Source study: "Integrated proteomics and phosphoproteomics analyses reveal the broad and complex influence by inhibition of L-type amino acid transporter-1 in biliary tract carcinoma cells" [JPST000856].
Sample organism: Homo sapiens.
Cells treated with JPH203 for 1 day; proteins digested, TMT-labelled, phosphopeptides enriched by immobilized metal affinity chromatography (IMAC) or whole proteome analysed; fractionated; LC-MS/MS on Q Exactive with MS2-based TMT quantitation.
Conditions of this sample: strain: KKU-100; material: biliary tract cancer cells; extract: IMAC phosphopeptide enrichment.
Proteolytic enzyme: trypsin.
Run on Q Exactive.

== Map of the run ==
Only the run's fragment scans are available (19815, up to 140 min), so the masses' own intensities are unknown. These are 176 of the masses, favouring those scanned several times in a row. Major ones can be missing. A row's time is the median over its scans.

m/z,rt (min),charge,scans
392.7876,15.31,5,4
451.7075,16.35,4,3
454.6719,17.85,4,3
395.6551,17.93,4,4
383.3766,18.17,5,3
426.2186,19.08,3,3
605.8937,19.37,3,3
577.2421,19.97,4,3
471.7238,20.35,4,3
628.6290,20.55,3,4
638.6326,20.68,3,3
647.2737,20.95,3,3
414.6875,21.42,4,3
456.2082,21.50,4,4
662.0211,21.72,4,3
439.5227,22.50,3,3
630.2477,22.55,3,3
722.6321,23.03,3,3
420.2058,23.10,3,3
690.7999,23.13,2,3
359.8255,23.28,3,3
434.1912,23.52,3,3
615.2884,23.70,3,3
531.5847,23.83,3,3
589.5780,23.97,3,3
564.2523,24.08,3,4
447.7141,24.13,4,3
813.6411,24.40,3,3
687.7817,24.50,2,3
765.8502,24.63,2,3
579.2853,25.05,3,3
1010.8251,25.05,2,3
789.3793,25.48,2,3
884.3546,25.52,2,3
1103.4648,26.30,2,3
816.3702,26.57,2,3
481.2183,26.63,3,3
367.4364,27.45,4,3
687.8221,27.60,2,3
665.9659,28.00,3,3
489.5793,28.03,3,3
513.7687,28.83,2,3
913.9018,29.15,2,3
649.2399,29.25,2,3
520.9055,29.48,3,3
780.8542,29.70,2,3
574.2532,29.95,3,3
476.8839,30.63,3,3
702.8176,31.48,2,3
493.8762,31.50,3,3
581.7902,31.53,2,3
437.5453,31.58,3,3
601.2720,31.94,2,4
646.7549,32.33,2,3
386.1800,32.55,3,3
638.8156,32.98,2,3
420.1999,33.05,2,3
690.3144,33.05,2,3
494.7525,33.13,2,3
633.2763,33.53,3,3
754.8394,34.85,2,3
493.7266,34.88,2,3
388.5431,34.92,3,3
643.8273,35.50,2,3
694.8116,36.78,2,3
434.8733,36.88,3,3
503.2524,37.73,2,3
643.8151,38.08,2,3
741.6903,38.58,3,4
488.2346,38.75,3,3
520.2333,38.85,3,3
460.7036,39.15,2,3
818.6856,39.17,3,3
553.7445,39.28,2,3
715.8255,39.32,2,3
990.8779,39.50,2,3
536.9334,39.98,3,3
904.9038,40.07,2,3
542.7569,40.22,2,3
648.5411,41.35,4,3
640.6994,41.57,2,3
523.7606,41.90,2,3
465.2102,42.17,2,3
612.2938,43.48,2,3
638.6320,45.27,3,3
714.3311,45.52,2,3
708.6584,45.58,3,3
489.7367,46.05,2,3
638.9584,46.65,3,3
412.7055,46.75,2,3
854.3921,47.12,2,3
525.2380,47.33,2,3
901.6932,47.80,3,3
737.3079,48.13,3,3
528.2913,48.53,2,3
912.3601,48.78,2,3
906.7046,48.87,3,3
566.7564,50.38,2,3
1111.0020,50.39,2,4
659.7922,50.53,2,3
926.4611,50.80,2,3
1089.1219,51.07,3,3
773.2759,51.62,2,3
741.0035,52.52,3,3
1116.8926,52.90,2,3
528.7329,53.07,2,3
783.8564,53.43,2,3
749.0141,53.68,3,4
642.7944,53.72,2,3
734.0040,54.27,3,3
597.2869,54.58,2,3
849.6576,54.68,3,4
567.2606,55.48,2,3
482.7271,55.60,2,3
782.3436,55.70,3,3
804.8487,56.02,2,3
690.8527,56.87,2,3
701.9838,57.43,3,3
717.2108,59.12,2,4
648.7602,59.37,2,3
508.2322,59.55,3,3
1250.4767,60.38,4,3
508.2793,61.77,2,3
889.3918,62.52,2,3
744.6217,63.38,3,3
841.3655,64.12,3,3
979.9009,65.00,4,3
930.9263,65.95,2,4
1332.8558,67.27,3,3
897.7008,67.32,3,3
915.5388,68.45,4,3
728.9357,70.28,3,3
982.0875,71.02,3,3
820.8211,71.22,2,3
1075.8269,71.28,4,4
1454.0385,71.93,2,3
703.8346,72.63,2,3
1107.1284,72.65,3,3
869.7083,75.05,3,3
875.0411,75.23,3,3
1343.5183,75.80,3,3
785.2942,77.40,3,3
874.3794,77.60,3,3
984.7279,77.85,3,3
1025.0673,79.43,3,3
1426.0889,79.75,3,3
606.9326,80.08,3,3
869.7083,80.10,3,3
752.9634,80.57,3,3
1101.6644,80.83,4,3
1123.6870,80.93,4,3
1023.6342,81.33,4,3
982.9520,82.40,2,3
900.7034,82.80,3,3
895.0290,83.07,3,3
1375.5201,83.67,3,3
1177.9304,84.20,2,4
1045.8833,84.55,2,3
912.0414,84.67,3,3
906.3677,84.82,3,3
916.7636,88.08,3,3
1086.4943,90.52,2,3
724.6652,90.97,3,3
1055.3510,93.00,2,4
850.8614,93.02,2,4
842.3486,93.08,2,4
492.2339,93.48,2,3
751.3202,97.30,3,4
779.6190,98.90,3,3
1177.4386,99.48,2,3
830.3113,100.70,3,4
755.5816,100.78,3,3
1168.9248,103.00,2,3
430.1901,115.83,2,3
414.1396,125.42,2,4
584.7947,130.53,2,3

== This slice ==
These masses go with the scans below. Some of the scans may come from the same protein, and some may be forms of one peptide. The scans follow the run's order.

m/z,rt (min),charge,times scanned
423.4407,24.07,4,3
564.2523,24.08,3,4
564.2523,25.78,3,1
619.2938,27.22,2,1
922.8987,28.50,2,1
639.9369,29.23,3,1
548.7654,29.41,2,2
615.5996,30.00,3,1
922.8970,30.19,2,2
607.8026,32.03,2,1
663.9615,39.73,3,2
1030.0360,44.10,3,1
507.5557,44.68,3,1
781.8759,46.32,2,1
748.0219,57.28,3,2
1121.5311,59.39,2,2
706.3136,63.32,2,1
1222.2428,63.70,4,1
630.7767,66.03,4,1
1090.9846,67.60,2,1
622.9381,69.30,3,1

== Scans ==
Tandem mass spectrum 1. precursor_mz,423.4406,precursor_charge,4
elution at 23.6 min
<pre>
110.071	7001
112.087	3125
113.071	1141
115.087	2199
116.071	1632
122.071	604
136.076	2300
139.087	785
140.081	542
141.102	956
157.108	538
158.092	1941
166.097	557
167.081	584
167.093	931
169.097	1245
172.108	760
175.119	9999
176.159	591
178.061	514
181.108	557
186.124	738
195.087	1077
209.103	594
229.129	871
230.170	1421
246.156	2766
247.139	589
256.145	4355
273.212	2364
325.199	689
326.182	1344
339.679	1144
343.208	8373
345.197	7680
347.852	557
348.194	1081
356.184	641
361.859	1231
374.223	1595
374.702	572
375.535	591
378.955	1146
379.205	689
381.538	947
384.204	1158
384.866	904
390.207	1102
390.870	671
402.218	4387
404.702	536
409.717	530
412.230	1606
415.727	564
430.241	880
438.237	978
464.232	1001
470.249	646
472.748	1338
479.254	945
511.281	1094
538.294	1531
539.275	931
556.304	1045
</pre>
Best candidate: [+229.1629]-DGHRYS[+79.9663]RS[+79.9663]PAR
Match probability: 0.55
Other contenders: [+229.1629]-DGHRY[+79.9663]SRS[+79.9663]PAR, probability 0.40
Peak labels for the first candidate: 110.071 imm H | 112.087 imm R-NH3 | 136.076 imm Y | 141.102 int. PA-CO | 157.108 y1-H2O | 158.092 y1-NH3 | 167.093 int. GH-CO | 169.097 int. PA | 172.108 y3++ | 175.119 y1 | 195.087 int. GH | 229.129 y2-NH3 | 230.170 intact tag | 246.156 y2 | 325.199 y3-H2O | 326.182 y3-NH3 | 339.679 b4-NH3++ | 343.208 y3 | 345.197 b1 | 348.194 b4++ | 374.223 a2 | 384.204 b2-H2O | 402.218 b2 | 412.230 y4-H3PO4 | 464.232 b6-H3PO4++ | 511.281 a3 | 539.275 b3

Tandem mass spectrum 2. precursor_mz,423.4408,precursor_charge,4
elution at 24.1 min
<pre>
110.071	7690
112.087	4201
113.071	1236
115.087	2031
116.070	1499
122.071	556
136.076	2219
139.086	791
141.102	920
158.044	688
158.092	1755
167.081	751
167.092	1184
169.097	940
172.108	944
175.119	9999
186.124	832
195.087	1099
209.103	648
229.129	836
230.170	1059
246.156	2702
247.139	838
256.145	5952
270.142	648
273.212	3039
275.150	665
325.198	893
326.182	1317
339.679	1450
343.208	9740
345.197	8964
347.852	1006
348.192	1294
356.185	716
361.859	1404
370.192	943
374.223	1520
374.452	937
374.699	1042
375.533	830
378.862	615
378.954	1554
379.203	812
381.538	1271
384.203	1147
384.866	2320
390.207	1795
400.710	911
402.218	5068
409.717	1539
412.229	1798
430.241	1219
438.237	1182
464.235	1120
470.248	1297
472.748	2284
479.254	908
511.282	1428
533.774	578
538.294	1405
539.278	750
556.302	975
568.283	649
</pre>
Best candidate: [+229.1629]-DGHRYS[+79.9663]RS[+79.9663]PAR
Match probability: 0.60
Other contenders: [+229.1629]-DGHRY[+79.9663]SRS[+79.9663]PAR, probability 0.30; [+229.1629]-DGHRY[+79.9663]S[+79.9663]RSPAR, probability 0.05
Peak labels for the first candidate: 110.071 imm H | 112.087 imm R-NH3 | 136.076 imm Y | 141.102 int. PA-CO | 158.092 y1-NH3 | 167.092 int. GH-CO | 169.097 int. PA | 172.108 y3++ | 175.119 y1 | 195.087 int. GH | 229.129 y2-NH3 | 230.170 intact tag | 246.156 y2 | 270.142 b3++ | 325.198 y3-H2O | 326.182 y3-NH3 | 339.679 b4-NH3++ | 343.208 y3 | 345.197 b1 | 348.192 b4++ | 374.223 a2 | 384.203 b2-H2O | 402.218 b2 | 412.229 y4-H3PO4 | 464.235 b6-H3PO4++ | 511.282 a3 | 539.278 b3

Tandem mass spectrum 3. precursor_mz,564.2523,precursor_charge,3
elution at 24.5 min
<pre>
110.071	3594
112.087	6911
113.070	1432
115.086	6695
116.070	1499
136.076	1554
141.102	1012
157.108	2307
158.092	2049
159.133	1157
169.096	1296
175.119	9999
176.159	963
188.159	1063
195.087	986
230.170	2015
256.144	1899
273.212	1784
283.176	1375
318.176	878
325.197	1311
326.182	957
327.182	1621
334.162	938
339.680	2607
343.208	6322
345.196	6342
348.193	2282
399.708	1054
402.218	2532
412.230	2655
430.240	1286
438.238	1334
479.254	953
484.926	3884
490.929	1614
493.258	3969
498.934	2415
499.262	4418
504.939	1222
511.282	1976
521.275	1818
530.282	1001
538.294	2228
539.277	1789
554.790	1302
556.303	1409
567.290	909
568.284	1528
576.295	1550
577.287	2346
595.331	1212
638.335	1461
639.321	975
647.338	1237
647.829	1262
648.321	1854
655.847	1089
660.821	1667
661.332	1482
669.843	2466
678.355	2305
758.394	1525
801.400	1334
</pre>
Best candidate: [+229.1629]-DGHRYS[+79.9663]RS[+79.9663]PAR
Match probability: 0.45
Other contenders: [+229.1629]-DGHRY[+79.9663]SRS[+79.9663]PAR, probability 0.45; [+229.1629]-DGHRY[+79.9663]S[+79.9663]RSPAR, probability 0.05
Peak labels for the first candidate: 110.071 imm H | 112.087 imm R-NH3 | 136.076 imm Y | 157.108 y1-H2O | 158.092 y1-NH3 | 175.119 y1 | 230.170 intact tag | 325.197 y3-H2O | 326.182 y3-NH3 | 339.680 b4-NH3++ | 343.208 y3 | 345.196 b1 | 348.193 b4++ | 402.218 b2 | 412.230 y4-H3PO4 | 511.282 a3 | 539.277 b3 | 678.355 b4-NH3

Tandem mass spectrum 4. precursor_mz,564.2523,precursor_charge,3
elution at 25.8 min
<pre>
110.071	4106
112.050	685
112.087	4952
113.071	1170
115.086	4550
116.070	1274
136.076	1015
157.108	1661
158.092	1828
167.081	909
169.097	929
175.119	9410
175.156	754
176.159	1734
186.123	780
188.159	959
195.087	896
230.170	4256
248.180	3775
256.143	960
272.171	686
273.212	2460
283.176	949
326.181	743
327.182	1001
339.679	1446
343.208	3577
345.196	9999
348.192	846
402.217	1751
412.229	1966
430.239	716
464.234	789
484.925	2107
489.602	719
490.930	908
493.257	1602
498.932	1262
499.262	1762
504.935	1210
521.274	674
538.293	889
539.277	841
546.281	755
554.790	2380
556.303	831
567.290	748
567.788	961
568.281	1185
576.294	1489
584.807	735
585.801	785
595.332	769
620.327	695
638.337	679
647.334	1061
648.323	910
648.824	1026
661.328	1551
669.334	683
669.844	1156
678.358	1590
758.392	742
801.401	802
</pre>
Best candidate: [+229.1629]-DGHRYS[+79.9663]RS[+79.9663]PAR
Match probability: 0.70
Other contenders: [+229.1629]-DGHRY[+79.9663]SRS[+79.9663]PAR, probability 0.25
Peak labels for the first candidate: 110.071 imm H | 112.087 imm R-NH3 | 136.076 imm Y | 157.108 y1-H2O | 158.092 y1-NH3 | 175.119 y1 | 230.170 intact tag | 326.181 y3-NH3 | 339.679 b4-NH3++ | 343.208 y3 | 345.196 b1 | 348.192 b4++ | 402.217 b2 | 412.229 y4-H3PO4 | 464.234 b6-H3PO4++ | 539.277 b3

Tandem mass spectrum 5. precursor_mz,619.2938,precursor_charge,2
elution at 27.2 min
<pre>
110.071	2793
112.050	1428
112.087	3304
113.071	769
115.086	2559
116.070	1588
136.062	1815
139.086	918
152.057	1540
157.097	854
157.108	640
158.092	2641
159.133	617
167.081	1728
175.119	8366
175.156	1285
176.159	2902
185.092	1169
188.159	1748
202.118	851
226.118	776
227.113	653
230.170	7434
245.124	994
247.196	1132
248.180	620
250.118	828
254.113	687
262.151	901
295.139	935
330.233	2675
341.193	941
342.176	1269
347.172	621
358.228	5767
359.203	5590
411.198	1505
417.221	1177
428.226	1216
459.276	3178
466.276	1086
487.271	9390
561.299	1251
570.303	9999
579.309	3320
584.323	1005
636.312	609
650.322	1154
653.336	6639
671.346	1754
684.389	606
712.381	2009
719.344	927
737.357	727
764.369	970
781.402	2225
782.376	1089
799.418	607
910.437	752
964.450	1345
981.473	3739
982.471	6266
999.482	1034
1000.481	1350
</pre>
Best candidate: [+229.1629]-QEPQS[+79.9663]PSR
Match probability: 0.99
Peak labels: 112.087 imm R-NH3 | 157.097 int. PS-CO | 157.108 y1-H2O | 158.092 y1-NH3 | 167.081 int. PS-H2O | 175.119 y1 | 185.092 int. PS | 226.118 int. PQ | 230.170 intact tag | 245.124 y2-NH3 | 262.151 y2 | 330.233 a1 | 341.193 y3-H2O | 342.176 y3-NH3 | 358.228 b1 | 359.203 y3 | 428.226 y4-H3PO4 | 459.276 a2 | 487.271 b2 | 570.303 precursor-H3PO4++ | 584.323 b3 | 653.336 y6-H3PO4 | 684.389 a4 | 712.381 b4 | 781.402 b5-H3PO4 | 782.376 y7-H3PO4

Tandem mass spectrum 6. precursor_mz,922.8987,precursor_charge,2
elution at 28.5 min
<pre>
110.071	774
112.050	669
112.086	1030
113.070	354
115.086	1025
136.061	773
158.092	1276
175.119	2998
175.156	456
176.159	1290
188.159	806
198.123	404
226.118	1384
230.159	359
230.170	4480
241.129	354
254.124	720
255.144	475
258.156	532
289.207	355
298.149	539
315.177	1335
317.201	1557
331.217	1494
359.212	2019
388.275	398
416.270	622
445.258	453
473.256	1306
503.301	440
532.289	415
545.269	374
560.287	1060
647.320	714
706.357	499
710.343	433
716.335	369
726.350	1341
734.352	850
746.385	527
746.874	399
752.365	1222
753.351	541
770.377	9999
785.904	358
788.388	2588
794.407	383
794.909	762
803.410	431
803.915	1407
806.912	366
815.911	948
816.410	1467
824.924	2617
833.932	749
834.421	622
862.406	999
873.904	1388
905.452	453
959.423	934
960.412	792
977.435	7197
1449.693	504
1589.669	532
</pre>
Best candidate: [+229.1629]-ENSSSQDPQTEGT[+79.9663]R
Match probability: 0.95
Peak labels: 112.086 imm R-NH3 | 158.092 y1-NH3 | 175.119 y1 | 198.123 int. PQ-CO | 226.118 int. PQ | 230.170 intact tag | 258.156 y2-H3PO4 | 315.177 y3-H3PO4 | 331.217 a1 | 359.212 b1 | 445.258 a2 | 473.256 b2 | 532.289 a3 | 545.269 y5-H3PO4 | 560.287 b3 | 647.320 b4 | 706.357 a5 | 716.335 b5-H2O | 734.352 b5 | 770.377 y7-H3PO4 | 862.406 b6 | 873.904 precursor-H3PO4++ | 959.423 b7-H2O | 960.412 b7-NH3 | 977.435 b7

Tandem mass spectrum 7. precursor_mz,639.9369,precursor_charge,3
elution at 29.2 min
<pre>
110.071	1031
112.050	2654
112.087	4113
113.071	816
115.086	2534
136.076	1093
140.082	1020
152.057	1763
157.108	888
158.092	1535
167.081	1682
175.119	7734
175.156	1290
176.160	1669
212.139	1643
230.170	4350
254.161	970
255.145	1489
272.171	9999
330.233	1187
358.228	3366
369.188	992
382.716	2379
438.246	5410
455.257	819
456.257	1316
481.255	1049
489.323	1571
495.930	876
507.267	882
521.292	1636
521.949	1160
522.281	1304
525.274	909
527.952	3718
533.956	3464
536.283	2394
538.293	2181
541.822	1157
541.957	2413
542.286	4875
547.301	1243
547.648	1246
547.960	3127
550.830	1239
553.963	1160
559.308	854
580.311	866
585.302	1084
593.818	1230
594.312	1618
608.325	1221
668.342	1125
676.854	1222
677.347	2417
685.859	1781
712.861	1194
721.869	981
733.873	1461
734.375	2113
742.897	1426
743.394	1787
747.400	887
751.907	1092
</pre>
Best candidate: [+229.1629]-QYSRQS[+79.9663]RS[+79.9663]PS[+79.9663]PR
Match probability: 0.95
Peak labels: 112.087 imm R-NH3 | 136.076 imm Y | 157.108 y1-H2O | 158.092 y1-NH3 | 175.119 y1 | 230.170 intact tag | 254.161 y2-H2O | 255.145 y2-NH3 | 272.171 y2 | 330.233 a1 | 358.228 b1 | 382.716 b4++ | 438.246 y4-H3PO4 | 481.255 b6-H3PO4++ | 521.292 b2 | 559.308 b7-H3PO4++ | 608.325 b3 | 747.400 b4-NH3

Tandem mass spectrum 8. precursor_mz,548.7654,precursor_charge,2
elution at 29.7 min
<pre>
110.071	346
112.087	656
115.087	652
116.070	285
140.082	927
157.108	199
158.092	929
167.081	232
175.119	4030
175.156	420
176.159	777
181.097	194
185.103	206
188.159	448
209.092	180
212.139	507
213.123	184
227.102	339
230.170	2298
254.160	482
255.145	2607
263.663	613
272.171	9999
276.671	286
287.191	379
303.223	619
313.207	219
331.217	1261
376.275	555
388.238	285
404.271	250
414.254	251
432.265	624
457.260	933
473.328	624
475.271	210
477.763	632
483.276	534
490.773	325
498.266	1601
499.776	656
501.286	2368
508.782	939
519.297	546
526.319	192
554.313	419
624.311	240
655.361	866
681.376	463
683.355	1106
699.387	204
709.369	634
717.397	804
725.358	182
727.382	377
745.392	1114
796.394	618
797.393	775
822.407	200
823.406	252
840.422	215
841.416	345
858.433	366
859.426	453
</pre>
Best candidate: [+229.1629]-TTS[+79.9663]PEPR
Match probability: 0.98
Peak labels: 112.087 imm R-NH3 | 157.108 y1-H2O | 158.092 y1-NH3 | 175.119 y1 | 209.092 int. PE-H2O | 227.102 int. PE | 230.170 intact tag | 254.160 y2-H2O | 255.145 y2-NH3 | 272.171 y2 | 303.223 a1 | 331.217 b1 | 404.271 a2 | 414.254 b2-H2O | 432.265 b2 | 498.266 y4 | 499.776 precursor-H3PO4++ | 501.286 b3-H3PO4 | 727.382 b5-H3PO4

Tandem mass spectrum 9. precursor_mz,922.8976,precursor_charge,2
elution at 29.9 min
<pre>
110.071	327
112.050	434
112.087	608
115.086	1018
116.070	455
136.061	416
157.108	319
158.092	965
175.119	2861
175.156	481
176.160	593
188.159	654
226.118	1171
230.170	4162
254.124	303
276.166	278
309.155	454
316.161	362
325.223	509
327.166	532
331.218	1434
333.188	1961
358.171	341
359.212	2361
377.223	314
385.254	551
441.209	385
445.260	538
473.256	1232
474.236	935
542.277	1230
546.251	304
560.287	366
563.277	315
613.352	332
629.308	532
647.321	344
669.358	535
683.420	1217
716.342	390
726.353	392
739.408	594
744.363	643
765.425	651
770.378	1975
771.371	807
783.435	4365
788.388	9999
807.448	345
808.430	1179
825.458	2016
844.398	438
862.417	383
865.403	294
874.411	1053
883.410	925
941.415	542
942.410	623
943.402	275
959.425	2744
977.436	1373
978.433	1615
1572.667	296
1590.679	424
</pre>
The same precursor as scan 6. A modification may sit on another residue here, which would move the fragments between the two sites. Shared peaks include that scan's b1, b2, b3, b4 and y1.
Best candidate: [+229.1629]-ENSSS[+79.9663]QDPQTEGTR
Match probability: 0.90
Other contenders: [+229.1629]-ENSS[+79.9663]SQDPQTEGTR, probability 0.05
Peak labels for the first candidate: 112.087 imm R-NH3 | 157.108 y1-H2O | 158.092 y1-NH3 | 175.119 y1 | 226.118 int. PQ | 230.170 intact tag | 276.166 y2 | 309.155 int. PQT-H2O | 316.161 y3-NH3 | 327.166 int. PQT | 331.218 a1 | 333.188 y3 | 359.212 b1 | 445.260 a2 | 473.256 b2 | 542.277 b3-H2O | 546.251 y5-NH3 | 560.287 b3 | 563.277 y5 | 629.308 b4-H2O | 647.321 b4 | 716.342 b5-H3PO4 | 770.378 y7-H2O | 788.388 y7 | 844.398 b6-H3PO4 | 959.425 b7-H3PO4

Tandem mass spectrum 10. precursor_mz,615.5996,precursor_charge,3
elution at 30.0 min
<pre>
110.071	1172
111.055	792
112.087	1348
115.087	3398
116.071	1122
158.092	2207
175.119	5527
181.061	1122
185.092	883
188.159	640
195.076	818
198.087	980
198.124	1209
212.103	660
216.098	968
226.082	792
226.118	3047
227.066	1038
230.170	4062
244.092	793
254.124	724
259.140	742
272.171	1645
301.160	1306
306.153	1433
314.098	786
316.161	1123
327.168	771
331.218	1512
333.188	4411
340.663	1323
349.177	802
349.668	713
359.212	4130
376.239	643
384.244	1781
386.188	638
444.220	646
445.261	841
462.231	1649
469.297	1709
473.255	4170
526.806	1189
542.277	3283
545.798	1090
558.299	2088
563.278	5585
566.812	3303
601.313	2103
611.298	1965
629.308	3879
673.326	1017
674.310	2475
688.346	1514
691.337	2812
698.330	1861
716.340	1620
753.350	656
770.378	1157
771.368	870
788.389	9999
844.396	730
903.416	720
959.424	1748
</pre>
Same neutral mass as scan 9, at another charge and at about the same time. A modification may sit on another residue here, which would move the fragments between the two sites. The peaks in common include that scan's b1, b2, y1, y3, y5 and y7.
Best candidate: [+229.1629]-ENS[+79.9663]SSQDPQTEGTR
Match probability: 0.50
Other contenders: [+229.1629]-ENSS[+79.9663]SQDPQTEGTR, probability 0.30; [+229.1629]-ENSSS[+79.9663]QDPQTEGTR, probability 0.20
Peak labels for the first candidate: 112.087 imm R-NH3 | 158.092 y1-NH3 | 175.119 y1 | 198.087 int. SQ-H2O | 198.124 int. PQ-CO | 216.098 int. SQ | 226.118 int. PQ | 230.170 intact tag | 244.092 int. QD | 259.140 y2-NH3 | 316.161 y3-NH3 | 327.168 int. PQT | 331.218 a1 | 333.188 y3 | 359.212 b1 | 386.188 y7-NH3++ | 444.220 y4-H2O | 445.261 a2 | 462.231 y4 | 473.255 b2 | 542.277 b3-H3PO4 | 563.278 y5 | 629.308 b4-H3PO4 | 673.326 y6-H2O | 674.310 y6-NH3 | 691.337 y6 | 716.340 b5-H3PO4 | 770.378 y7-H2O | 771.368 y7-NH3 | 788.389 y7 | 844.396 b6-H3PO4 | 903.416 y8 | 959.424 b7-H3PO4

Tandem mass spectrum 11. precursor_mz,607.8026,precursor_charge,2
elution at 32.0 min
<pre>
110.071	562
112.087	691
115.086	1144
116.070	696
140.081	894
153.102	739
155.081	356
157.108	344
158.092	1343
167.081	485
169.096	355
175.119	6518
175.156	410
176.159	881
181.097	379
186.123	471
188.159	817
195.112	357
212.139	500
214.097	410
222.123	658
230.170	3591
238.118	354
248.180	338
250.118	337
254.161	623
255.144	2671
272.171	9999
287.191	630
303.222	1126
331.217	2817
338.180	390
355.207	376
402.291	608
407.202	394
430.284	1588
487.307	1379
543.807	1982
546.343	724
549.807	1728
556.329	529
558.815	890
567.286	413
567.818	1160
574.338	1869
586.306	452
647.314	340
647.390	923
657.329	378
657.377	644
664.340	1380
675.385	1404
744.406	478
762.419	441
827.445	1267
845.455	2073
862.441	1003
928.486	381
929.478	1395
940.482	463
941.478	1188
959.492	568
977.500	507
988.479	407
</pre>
Best candidate: [+229.1629]-TVGSTST[+79.9663]PR
Match probability: 0.98
Peak labels: 112.087 imm R-NH3 | 157.108 y1-H2O | 158.092 y1-NH3 | 175.119 y1 | 230.170 intact tag | 254.161 y2-H2O | 255.144 y2-NH3 | 272.171 y2 | 303.222 a1 | 331.217 b1 | 355.207 y3-H3PO4 | 402.291 a2 | 430.284 b2 | 487.307 b3 | 546.343 a4 | 556.329 b4-H2O | 558.815 precursor-H3PO4++ | 574.338 b4 | 647.390 a5 | 657.377 b5-H2O | 675.385 b5 | 744.406 b6-H2O | 762.419 b6 | 845.455 b7-H3PO4

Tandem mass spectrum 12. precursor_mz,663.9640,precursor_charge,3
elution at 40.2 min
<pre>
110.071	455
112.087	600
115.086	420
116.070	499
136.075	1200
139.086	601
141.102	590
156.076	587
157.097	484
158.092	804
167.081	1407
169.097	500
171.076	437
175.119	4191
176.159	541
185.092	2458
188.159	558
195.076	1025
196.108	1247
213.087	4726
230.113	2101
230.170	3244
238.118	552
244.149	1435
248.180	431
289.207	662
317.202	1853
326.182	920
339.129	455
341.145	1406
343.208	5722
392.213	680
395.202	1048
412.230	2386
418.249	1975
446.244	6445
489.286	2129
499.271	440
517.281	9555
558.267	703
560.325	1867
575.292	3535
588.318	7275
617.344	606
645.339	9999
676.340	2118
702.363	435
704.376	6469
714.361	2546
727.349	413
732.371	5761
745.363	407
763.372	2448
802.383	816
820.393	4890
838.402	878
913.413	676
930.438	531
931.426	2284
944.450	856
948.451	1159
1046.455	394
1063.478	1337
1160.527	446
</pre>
Best candidate: [+229.1629]-SEAAGSPDQGSTYS[+79.9663]PAR
Match probability: 0.99
Peak labels: 112.087 imm R-NH3 | 136.075 imm Y | 141.102 int. PA-CO | 157.097 int. SP-CO | 158.092 y1-NH3 | 167.081 int. SP-H2O | 169.097 int. PA | 175.119 y1 | 185.092 int. SP | 213.087 int. PD | 230.170 intact tag | 289.207 a1 | 317.202 b1 | 326.182 y3-NH3 | 341.145 int. PDQ | 343.208 y3 | 412.230 y4-H3PO4 | 418.249 a2 | 446.244 b2 | 489.286 a3 | 499.271 b3-H2O | 517.281 b3 | 560.325 a4 | 575.292 y5-H3PO4 | 588.318 b4 | 617.344 a5 | 645.339 b5 | 676.340 y6-H3PO4 | 704.376 a6 | 714.361 b6-H2O | 732.371 b6 | 763.372 y7-H3PO4 | 820.393 y8-H3PO4 | 944.450 b8 | 948.451 y9-H3PO4 | 1063.478 y10-H3PO4 | 1160.527 y11-H3PO4

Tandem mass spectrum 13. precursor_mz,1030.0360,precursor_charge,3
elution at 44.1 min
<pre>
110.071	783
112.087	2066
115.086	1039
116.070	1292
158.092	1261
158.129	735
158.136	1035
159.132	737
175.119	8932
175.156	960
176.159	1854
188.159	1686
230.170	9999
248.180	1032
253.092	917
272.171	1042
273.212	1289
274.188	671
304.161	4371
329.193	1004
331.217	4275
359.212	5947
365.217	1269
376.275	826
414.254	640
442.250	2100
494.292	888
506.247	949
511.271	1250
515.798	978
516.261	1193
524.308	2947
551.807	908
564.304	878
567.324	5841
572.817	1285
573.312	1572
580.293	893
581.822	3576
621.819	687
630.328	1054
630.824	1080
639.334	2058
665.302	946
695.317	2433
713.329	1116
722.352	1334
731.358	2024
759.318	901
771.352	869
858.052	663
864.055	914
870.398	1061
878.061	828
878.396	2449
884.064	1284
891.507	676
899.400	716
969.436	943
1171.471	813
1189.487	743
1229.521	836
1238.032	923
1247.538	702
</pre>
Best candidate: [+229.1629]-EM[+15.9949]S[+79.9663]S[+79.9663]DS[+79.9663]EYDS[+79.9663]DDDRTK[+229.1629]EER
Match probability: 0.55
Other contenders: [+229.1629]-EM[+15.9949]S[+79.9663]SDS[+79.9663]EY[+79.9663]DS[+79.9663]DDDRTK[+229.1629]EER, probability 0.15; [+229.1629]-EM[+15.9949]S[+79.9663]S[+79.9663]DSEY[+79.9663]DS[+79.9663]DDDRTK[+229.1629]EER, probability 0.15; [+229.1629]-EM[+15.9949]SS[+79.9663]DS[+79.9663]EY[+79.9663]DS[+79.9663]DDDRTK[+229.1629]EER, probability 0.05
Peak labels for the first candidate: 112.087 imm R-NH3 | 158.092 y1-NH3 | 175.119 y1 | 230.170 intact tag | 304.161 y2 | 331.217 a1 | 359.212 b1 | 442.250 b2-CH4SO | 506.247 b2 | 515.798 y6-NH3++ | 524.308 y6++ | 572.817 y7-H2O++ | 573.312 y7-NH3++ | 581.822 y7++ | 630.328 y8-H2O++ | 630.824 y8-NH3++ | 639.334 y8++ | 731.358 y10-H3PO4++ | 870.398 y12-H3PO4++ | 891.507 y5

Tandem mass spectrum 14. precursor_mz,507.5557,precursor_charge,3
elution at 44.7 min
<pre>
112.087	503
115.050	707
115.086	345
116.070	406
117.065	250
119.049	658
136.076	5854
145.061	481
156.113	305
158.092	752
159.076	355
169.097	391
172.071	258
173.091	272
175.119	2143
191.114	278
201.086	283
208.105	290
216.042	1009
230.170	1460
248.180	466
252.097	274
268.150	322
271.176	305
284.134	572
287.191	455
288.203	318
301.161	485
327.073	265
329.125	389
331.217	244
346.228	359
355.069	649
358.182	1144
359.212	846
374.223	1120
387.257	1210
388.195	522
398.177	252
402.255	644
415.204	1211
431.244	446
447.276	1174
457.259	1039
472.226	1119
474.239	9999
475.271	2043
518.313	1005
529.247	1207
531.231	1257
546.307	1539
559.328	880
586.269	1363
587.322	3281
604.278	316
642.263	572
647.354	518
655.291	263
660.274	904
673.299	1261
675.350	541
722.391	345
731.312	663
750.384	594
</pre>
Best candidate: [+229.1629]-EDIYSGGGGGGS[+79.9663]R
Match probability: 0.95
Peak labels: 112.087 imm R-NH3 | 115.050 int. GG | 117.065 int. SG-CO | 136.076 imm Y | 145.061 int. SG | 158.092 y1-NH3 | 172.071 int. GGG | 175.119 y1 | 208.105 y5-H3PO4++ | 230.170 intact tag | 301.161 y3-H3PO4 | 331.217 a1 | 358.182 y4-H3PO4 | 359.212 b1 | 415.204 y5-H3PO4 | 472.226 y6-H3PO4 | 474.239 b2 | 529.247 y7-H3PO4 | 559.328 a3 | 586.269 y8-H3PO4 | 587.322 b3 | 673.299 y9-H3PO4 | 722.391 a4 | 750.384 b4

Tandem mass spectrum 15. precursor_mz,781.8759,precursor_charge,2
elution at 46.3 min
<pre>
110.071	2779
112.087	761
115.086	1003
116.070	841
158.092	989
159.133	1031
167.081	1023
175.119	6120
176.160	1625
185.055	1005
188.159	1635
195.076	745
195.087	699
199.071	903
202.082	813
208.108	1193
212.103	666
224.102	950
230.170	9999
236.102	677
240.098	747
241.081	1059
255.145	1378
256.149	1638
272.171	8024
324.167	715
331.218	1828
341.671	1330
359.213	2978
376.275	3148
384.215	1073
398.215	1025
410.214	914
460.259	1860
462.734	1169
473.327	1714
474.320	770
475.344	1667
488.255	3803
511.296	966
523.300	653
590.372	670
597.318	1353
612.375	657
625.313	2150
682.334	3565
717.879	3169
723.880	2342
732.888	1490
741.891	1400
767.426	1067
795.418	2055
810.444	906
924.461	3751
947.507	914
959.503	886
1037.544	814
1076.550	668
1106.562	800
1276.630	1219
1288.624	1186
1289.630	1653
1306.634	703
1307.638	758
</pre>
Best candidate: [+229.1629]-EEHGIELSS[+79.9663]PR
Match probability: 0.90
Other contenders: [+229.1629]-EEHGIELS[+79.9663]SPR, probability 0.05
Peak labels for the first candidate: 110.071 imm H | 112.087 imm R-NH3 | 158.092 y1-NH3 | 175.119 y1 | 195.087 int. HG | 230.170 intact tag | 255.145 y2-NH3 | 272.171 y2 | 331.218 a1 | 359.213 b1 | 398.215 b5++ | 460.259 a2 | 462.734 b6++ | 488.255 b2 | 597.318 a3 | 625.313 b3 | 682.334 b4 | 732.888 precursor-H3PO4++ | 767.426 a5 | 795.418 b5 | 924.461 b6 | 1037.544 b7 | 1106.562 b8-H2O

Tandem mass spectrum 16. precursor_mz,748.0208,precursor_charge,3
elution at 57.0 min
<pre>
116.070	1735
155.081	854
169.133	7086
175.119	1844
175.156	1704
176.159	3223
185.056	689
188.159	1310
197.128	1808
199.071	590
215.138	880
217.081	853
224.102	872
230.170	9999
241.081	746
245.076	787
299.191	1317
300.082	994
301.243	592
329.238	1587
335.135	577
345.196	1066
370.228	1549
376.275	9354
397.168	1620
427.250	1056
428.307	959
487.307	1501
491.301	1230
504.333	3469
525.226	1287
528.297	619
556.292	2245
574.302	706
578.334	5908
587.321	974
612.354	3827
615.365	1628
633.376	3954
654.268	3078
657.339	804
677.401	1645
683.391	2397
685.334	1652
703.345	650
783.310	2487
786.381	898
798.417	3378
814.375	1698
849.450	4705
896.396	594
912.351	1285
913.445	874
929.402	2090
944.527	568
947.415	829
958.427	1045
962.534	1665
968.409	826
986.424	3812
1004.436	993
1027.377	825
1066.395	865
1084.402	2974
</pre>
Best candidate: [+229.1629]-S[+79.9663]AGEEEDGPVLTDEQK[+229.1629]
Match probability: 0.99
Peak labels: 155.081 int. GP | 169.133 int. PV-CO | 197.128 int. PV | 199.071 int. TD-H2O | 215.138 int. LT | 217.081 int. TD | 230.170 intact tag | 245.076 int. ED | 370.228 b2-H3PO4 | 376.275 y1 | 397.168 b1 | 427.250 b3-H3PO4 | 487.307 y2-NH3 | 504.333 y2 | 525.226 b3 | 556.292 b4-H3PO4 | 615.365 y3-H2O | 633.376 y3 | 654.268 b4 | 657.339 y10-NH3++ | 685.334 b5-H3PO4 | 783.310 b5 | 786.381 y12-NH3++ | 814.375 b6-H3PO4 | 849.450 y5 | 912.351 b6 | 929.402 b7-H3PO4 | 944.527 y6-H2O | 962.534 y6 | 986.424 b8-H3PO4 | 1027.377 b7 | 1066.395 b8-H2O | 1084.402 b8

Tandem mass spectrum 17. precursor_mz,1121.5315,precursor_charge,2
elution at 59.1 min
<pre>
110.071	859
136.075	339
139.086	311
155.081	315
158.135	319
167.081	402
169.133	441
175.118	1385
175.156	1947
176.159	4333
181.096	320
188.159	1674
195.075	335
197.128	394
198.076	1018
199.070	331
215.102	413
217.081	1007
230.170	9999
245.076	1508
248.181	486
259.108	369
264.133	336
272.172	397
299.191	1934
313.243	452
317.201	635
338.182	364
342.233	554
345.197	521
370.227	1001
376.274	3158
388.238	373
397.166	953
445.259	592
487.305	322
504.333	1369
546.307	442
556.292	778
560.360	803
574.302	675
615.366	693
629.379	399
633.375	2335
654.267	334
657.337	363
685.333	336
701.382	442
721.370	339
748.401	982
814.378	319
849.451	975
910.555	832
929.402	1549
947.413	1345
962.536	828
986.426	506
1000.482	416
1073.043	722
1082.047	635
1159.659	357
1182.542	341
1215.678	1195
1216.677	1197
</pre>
The same neutral mass as scan 16, in a different charge state, but 2 min later. Shared peaks include that scan's b1, b4, y1, y2, y3, y5 and y6.
Best candidate: [+229.1629]-S[+79.9663]AGEEEDGPVLTDEQK[+229.1629]
Match probability: 0.99
Peak labels: 230.170 intact tag | 370.227 b2-H3PO4 | 376.274 y1 | 397.166 b1 | 487.305 y2-NH3 | 504.333 y2 | 556.292 b4-H3PO4 | 615.366 y3-H2O | 633.375 y3 | 654.267 b4 | 657.337 y10-NH3++ | 685.333 b5-H3PO4 | 721.370 y11-H2O++ | 748.401 y4 | 814.378 b6-H3PO4 | 849.451 y5 | 929.402 b7-H3PO4 | 962.536 y6 | 986.426 b8-H3PO4 | 1182.542 b10-H3PO4 | 1215.678 y9 | 1216.677 y9 13C

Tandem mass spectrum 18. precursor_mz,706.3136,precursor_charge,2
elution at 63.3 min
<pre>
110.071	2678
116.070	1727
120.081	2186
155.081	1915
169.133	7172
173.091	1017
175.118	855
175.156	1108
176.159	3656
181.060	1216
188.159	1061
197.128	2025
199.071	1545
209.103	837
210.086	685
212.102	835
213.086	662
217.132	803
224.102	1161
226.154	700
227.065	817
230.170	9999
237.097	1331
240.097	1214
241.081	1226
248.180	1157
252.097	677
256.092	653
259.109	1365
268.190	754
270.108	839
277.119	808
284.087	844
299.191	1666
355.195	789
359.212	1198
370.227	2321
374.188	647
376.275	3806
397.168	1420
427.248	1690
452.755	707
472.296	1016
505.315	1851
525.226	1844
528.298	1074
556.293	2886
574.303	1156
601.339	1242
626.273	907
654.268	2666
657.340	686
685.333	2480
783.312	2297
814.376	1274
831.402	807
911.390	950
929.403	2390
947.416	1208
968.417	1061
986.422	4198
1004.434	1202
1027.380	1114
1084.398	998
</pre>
Against scan 16, the neutral mass is about 830.43 Da lighter. Recurring here: scan 16's b1, b3, b4, b5, b7 and b8.
Best candidate: [+229.1629]-S[+79.9663]AGEEEDGPVL
Match probability: 0.99
Peak labels: 230.170 intact tag | 270.108 int. DGP | 370.227 b2-H3PO4 | 397.168 b1 | 427.248 b3-H3PO4 | 525.226 b3 | 556.293 b4-H3PO4 | 626.273 a4 | 654.268 b4 | 685.333 b5-H3PO4 | 783.312 b5 | 814.376 b6-H3PO4 | 929.403 b7-H3PO4 | 986.422 b8-H3PO4 | 1027.380 b7 | 1084.398 b8

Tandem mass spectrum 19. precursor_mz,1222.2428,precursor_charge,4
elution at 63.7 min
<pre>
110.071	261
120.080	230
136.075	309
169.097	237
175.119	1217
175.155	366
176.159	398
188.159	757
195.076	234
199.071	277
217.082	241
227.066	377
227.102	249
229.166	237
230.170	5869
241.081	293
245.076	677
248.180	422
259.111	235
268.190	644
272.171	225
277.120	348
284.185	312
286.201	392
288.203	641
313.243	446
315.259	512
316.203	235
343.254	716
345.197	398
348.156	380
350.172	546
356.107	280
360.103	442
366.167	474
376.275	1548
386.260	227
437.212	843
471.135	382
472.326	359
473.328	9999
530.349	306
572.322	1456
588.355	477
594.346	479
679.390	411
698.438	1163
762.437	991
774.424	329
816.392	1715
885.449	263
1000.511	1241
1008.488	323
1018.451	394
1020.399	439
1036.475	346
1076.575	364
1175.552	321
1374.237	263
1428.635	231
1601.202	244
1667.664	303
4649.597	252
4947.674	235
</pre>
Best candidate: [+229.1629]-LGGDEDGYEEEEDENS[+79.9663]RQS[+79.9663]EDDDS[+79.9663]ETEK[+229.1629]PEADDPK[+229.1629]
Match probability: 0.50
Other contenders: [+229.1629]-LGGDEDGYEEEEDENS[+79.9663]RQS[+79.9663]EDDDSET[+79.9663]EK[+229.1629]PEADDPK[+229.1629], probability 0.20
Peak labels for the first candidate: 136.075 imm Y | 217.082 int. DE-CO | 227.066 int. DE-H2O | 227.102 int. PE | 230.170 intact tag | 245.076 int. DE | 315.259 a1 | 343.254 b1 | 360.103 int. DED | 376.275 y1 | 473.328 y2 | 572.322 b4 | 588.355 y3 | 679.390 y8++ | 774.424 y5 | 816.392 b6 | 885.449 y6-H2O | 1000.511 y7 | 1008.488 y14-H3PO4++ | 1036.475 b8 | 1667.664 b13

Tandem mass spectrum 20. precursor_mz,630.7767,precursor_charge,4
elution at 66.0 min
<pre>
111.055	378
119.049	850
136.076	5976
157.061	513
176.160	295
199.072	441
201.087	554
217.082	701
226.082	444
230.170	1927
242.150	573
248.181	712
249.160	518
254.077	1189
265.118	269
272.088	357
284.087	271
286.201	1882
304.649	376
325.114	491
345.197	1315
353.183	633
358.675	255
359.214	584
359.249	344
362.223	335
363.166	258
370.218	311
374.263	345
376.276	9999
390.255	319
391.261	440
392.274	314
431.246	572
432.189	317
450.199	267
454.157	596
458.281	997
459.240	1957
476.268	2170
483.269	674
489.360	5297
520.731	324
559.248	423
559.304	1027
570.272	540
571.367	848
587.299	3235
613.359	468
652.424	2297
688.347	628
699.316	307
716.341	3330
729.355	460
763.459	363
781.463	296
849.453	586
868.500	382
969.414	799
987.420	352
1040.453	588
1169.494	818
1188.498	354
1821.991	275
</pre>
Best candidate: [+229.1629]-DNQES[+79.9663]SDAELS[+79.9663]SSEYIK[+229.1629]
Match probability: 0.25
Other contenders: [+229.1629]-DNQESS[+79.9663]DAELS[+79.9663]SSEYIK[+229.1629], probability 0.25; [+229.1629]-DNQES[+79.9663]SDAELSS[+79.9663]SEYIK[+229.1629], probability 0.15; [+229.1629]-DNQESS[+79.9663]DAELSS[+79.9663]SEYIK[+229.1629], probability 0.15
Peak labels for the first candidate: 136.076 imm Y | 199.072 int. SE-H2O | 201.087 int. AE | 217.082 int. SE | 230.170 intact tag | 345.197 b1 | 359.249 y1-NH3 | 376.276 y1 | 431.246 a2 | 459.240 b2 | 489.360 y2 | 559.304 a3 | 570.272 b3-NH3 | 587.299 b3 | 652.424 y3 | 688.347 a4 | 699.316 b4-NH3 | 716.341 b4 | 763.459 y4-H2O | 781.463 y4 | 868.500 y5 | 987.420 b7-H3PO4

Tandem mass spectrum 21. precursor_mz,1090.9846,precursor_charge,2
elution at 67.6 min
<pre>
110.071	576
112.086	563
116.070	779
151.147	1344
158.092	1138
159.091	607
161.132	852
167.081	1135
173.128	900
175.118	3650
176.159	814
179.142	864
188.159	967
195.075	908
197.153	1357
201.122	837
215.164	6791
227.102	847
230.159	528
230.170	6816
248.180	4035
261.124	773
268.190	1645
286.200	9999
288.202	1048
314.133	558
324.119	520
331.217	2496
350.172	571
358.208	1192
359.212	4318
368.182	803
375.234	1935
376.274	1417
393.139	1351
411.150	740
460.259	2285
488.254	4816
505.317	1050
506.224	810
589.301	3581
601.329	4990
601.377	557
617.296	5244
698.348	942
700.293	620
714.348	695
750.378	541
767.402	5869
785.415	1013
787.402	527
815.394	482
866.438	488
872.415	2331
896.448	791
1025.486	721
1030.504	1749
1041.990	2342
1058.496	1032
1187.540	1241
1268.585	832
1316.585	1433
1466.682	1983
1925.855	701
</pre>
Best candidate: [+229.1629]-EEEPTGWEEPS[+79.9663]PESIR
Match probability: 0.99
Peak labels: 112.086 imm R-NH3 | 158.092 y1-NH3 | 159.091 imm W | 173.128 int. SI-CO | 175.118 y1 | 201.122 int. SI | 227.102 int. EP | 230.170 intact tag | 288.202 y2 | 314.133 int. PES | 331.217 a1 | 358.208 y3-NH3 | 359.212 b1 | 375.234 y3 | 460.259 a2 | 488.254 b2 | 589.301 a3 | 601.329 y5 | 617.296 b3 | 700.293 int. PTGWEE | 714.348 b4 | 767.402 y7-H3PO4 | 787.402 a5 | 815.394 b5 | 872.415 b6 | 896.448 y8-H3PO4 | 1025.486 y9-H3PO4 | 1030.504 a7 | 1041.990 precursor-H3PO4++ | 1058.496 b7 | 1187.540 b8 | 1268.585 y11-H3PO4 | 1316.585 b9 | 1466.682 y13-H3PO4

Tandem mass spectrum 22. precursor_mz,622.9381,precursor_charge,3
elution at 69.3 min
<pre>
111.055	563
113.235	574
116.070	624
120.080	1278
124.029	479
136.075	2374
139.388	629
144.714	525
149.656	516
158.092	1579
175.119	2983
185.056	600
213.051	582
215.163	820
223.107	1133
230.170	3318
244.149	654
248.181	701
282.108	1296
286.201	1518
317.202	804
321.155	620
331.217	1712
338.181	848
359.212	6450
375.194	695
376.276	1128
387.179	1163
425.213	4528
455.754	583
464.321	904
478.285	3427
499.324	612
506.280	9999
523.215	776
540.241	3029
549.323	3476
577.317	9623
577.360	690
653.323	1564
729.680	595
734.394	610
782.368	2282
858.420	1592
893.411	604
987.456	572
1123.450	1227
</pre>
Best candidate: [+229.1629]-EFAPS[+79.9663]DEELDSYR
Match probability: 0.99
Peak labels: 120.080 imm F | 136.075 imm Y | 158.092 y1-NH3 | 175.119 y1 | 230.170 intact tag | 321.155 y2-NH3 | 331.217 a1 | 338.181 y2 | 359.212 b1 | 425.213 y3 | 478.285 a2 | 506.280 b2 | 523.215 y4-NH3 | 540.241 y4 | 549.323 a3 | 577.317 b3 | 653.323 y5 | 782.368 y6 | 858.420 b6-H3PO4 | 987.456 b7-H3PO4

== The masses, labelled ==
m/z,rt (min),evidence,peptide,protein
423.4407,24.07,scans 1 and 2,[+229.1629]-DGHRYS[+79.9663]RS[+79.9663]PAR (site uncertain),CLASRP
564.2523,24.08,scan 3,[+229.1629]-DGHRYS[+79.9663]RS[+79.9663]PAR (site uncertain),CLASRP
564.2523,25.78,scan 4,[+229.1629]-DGHRYS[+79.9663]RS[+79.9663]PAR (site uncertain),CLASRP
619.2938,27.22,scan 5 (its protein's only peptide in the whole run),[+229.1629]-QEPQS[+79.9663]PSR,CACTIN (rests on one peptide)
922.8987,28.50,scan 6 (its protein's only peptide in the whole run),[+229.1629]-ENSSSQDPQTEGT[+79.9663]R,PVR (rests on one peptide)
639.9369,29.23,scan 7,[+229.1629]-QYSRQS[+79.9663]RS[+79.9663]PS[+79.9663]PR,CLASRP
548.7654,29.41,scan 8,[+229.1629]-TTS[+79.9663]PEPR,CHAMP1
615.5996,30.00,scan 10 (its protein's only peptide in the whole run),[+229.1629]-ENS[+79.9663]SSQDPQTEGTR (site uncertain),PVR (rests on one peptide)
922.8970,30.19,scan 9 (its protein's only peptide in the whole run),[+229.1629]-ENSSS[+79.9663]QDPQTEGTR (site uncertain),PVR (rests on one peptide)
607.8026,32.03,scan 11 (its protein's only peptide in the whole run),[+229.1629]-TVGSTST[+79.9663]PR,PKMYT1 (rests on one peptide)
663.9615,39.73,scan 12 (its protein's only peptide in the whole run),[+229.1629]-SEAAGSPDQGSTYS[+79.9663]PAR,CLCC1 (rests on one peptide)
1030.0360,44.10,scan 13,[+229.1629]-EM[+15.9949]S[+79.9663]S[+79.9663]DS[+79.9663]EYDS[+79.9663]DDDRTK[+229.1629]EER (site uncertain),EIF5B
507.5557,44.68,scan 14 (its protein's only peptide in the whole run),[+229.1629]-EDIYSGGGGGGS[+79.9663]R,HNRNPA0 (rests on one peptide)
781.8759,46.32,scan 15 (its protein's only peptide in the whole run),[+229.1629]-EEHGIELSS[+79.9663]PR (site uncertain),CHD2 (rests on one peptide)
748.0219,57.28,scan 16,[+229.1629]-S[+79.9663]AGEEEDGPVLTDEQK[+229.1629],ARL6IP4
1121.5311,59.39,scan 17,[+229.1629]-S[+79.9663]AGEEEDGPVLTDEQK[+229.1629],ARL6IP4
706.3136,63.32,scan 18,[+229.1629]-S[+79.9663]AGEEEDGPVL,ARL6IP4
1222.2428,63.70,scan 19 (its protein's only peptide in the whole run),[+229.1629]-LGGDEDGYEEEEDENS[+79.9663]RQS[+79.9663]EDDDS[+79.9663]ETEK[+229.1629]PEADDPK[+229.1629] (uncertain),"SAP30BP, if the peptide is right (rests on one peptide)"
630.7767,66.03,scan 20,[+229.1629]-DNQES[+79.9663]SDAELS[+79.9663]SSEYIK[+229.1629] (only a guess),"CHAMP1, if the peptide is right"
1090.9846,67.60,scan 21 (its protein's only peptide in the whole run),[+229.1629]-EEEPTGWEEPS[+79.9663]PESIR,TNRC6A (rests on one peptide)
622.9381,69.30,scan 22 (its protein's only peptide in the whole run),[+229.1629]-EFAPS[+79.9663]DEELDSYR,SPAG7 (rests on one peptide)

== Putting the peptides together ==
- Scans 1, 2, 3, 4 and 7: 2 peptides of CLK4-associating serine/arginine rich protein (CLASRP, Q8N2M8). These scans cover residues 449-459 and 640-651 of its 674 residues.
- Scans 16, 17 and 18: 2 peptides of ADP-ribosylation factor-like protein 6-interacting protein 4 (ARL6IP4, Q66PJ3). These scans cover residues 148-163 of its 237 residues.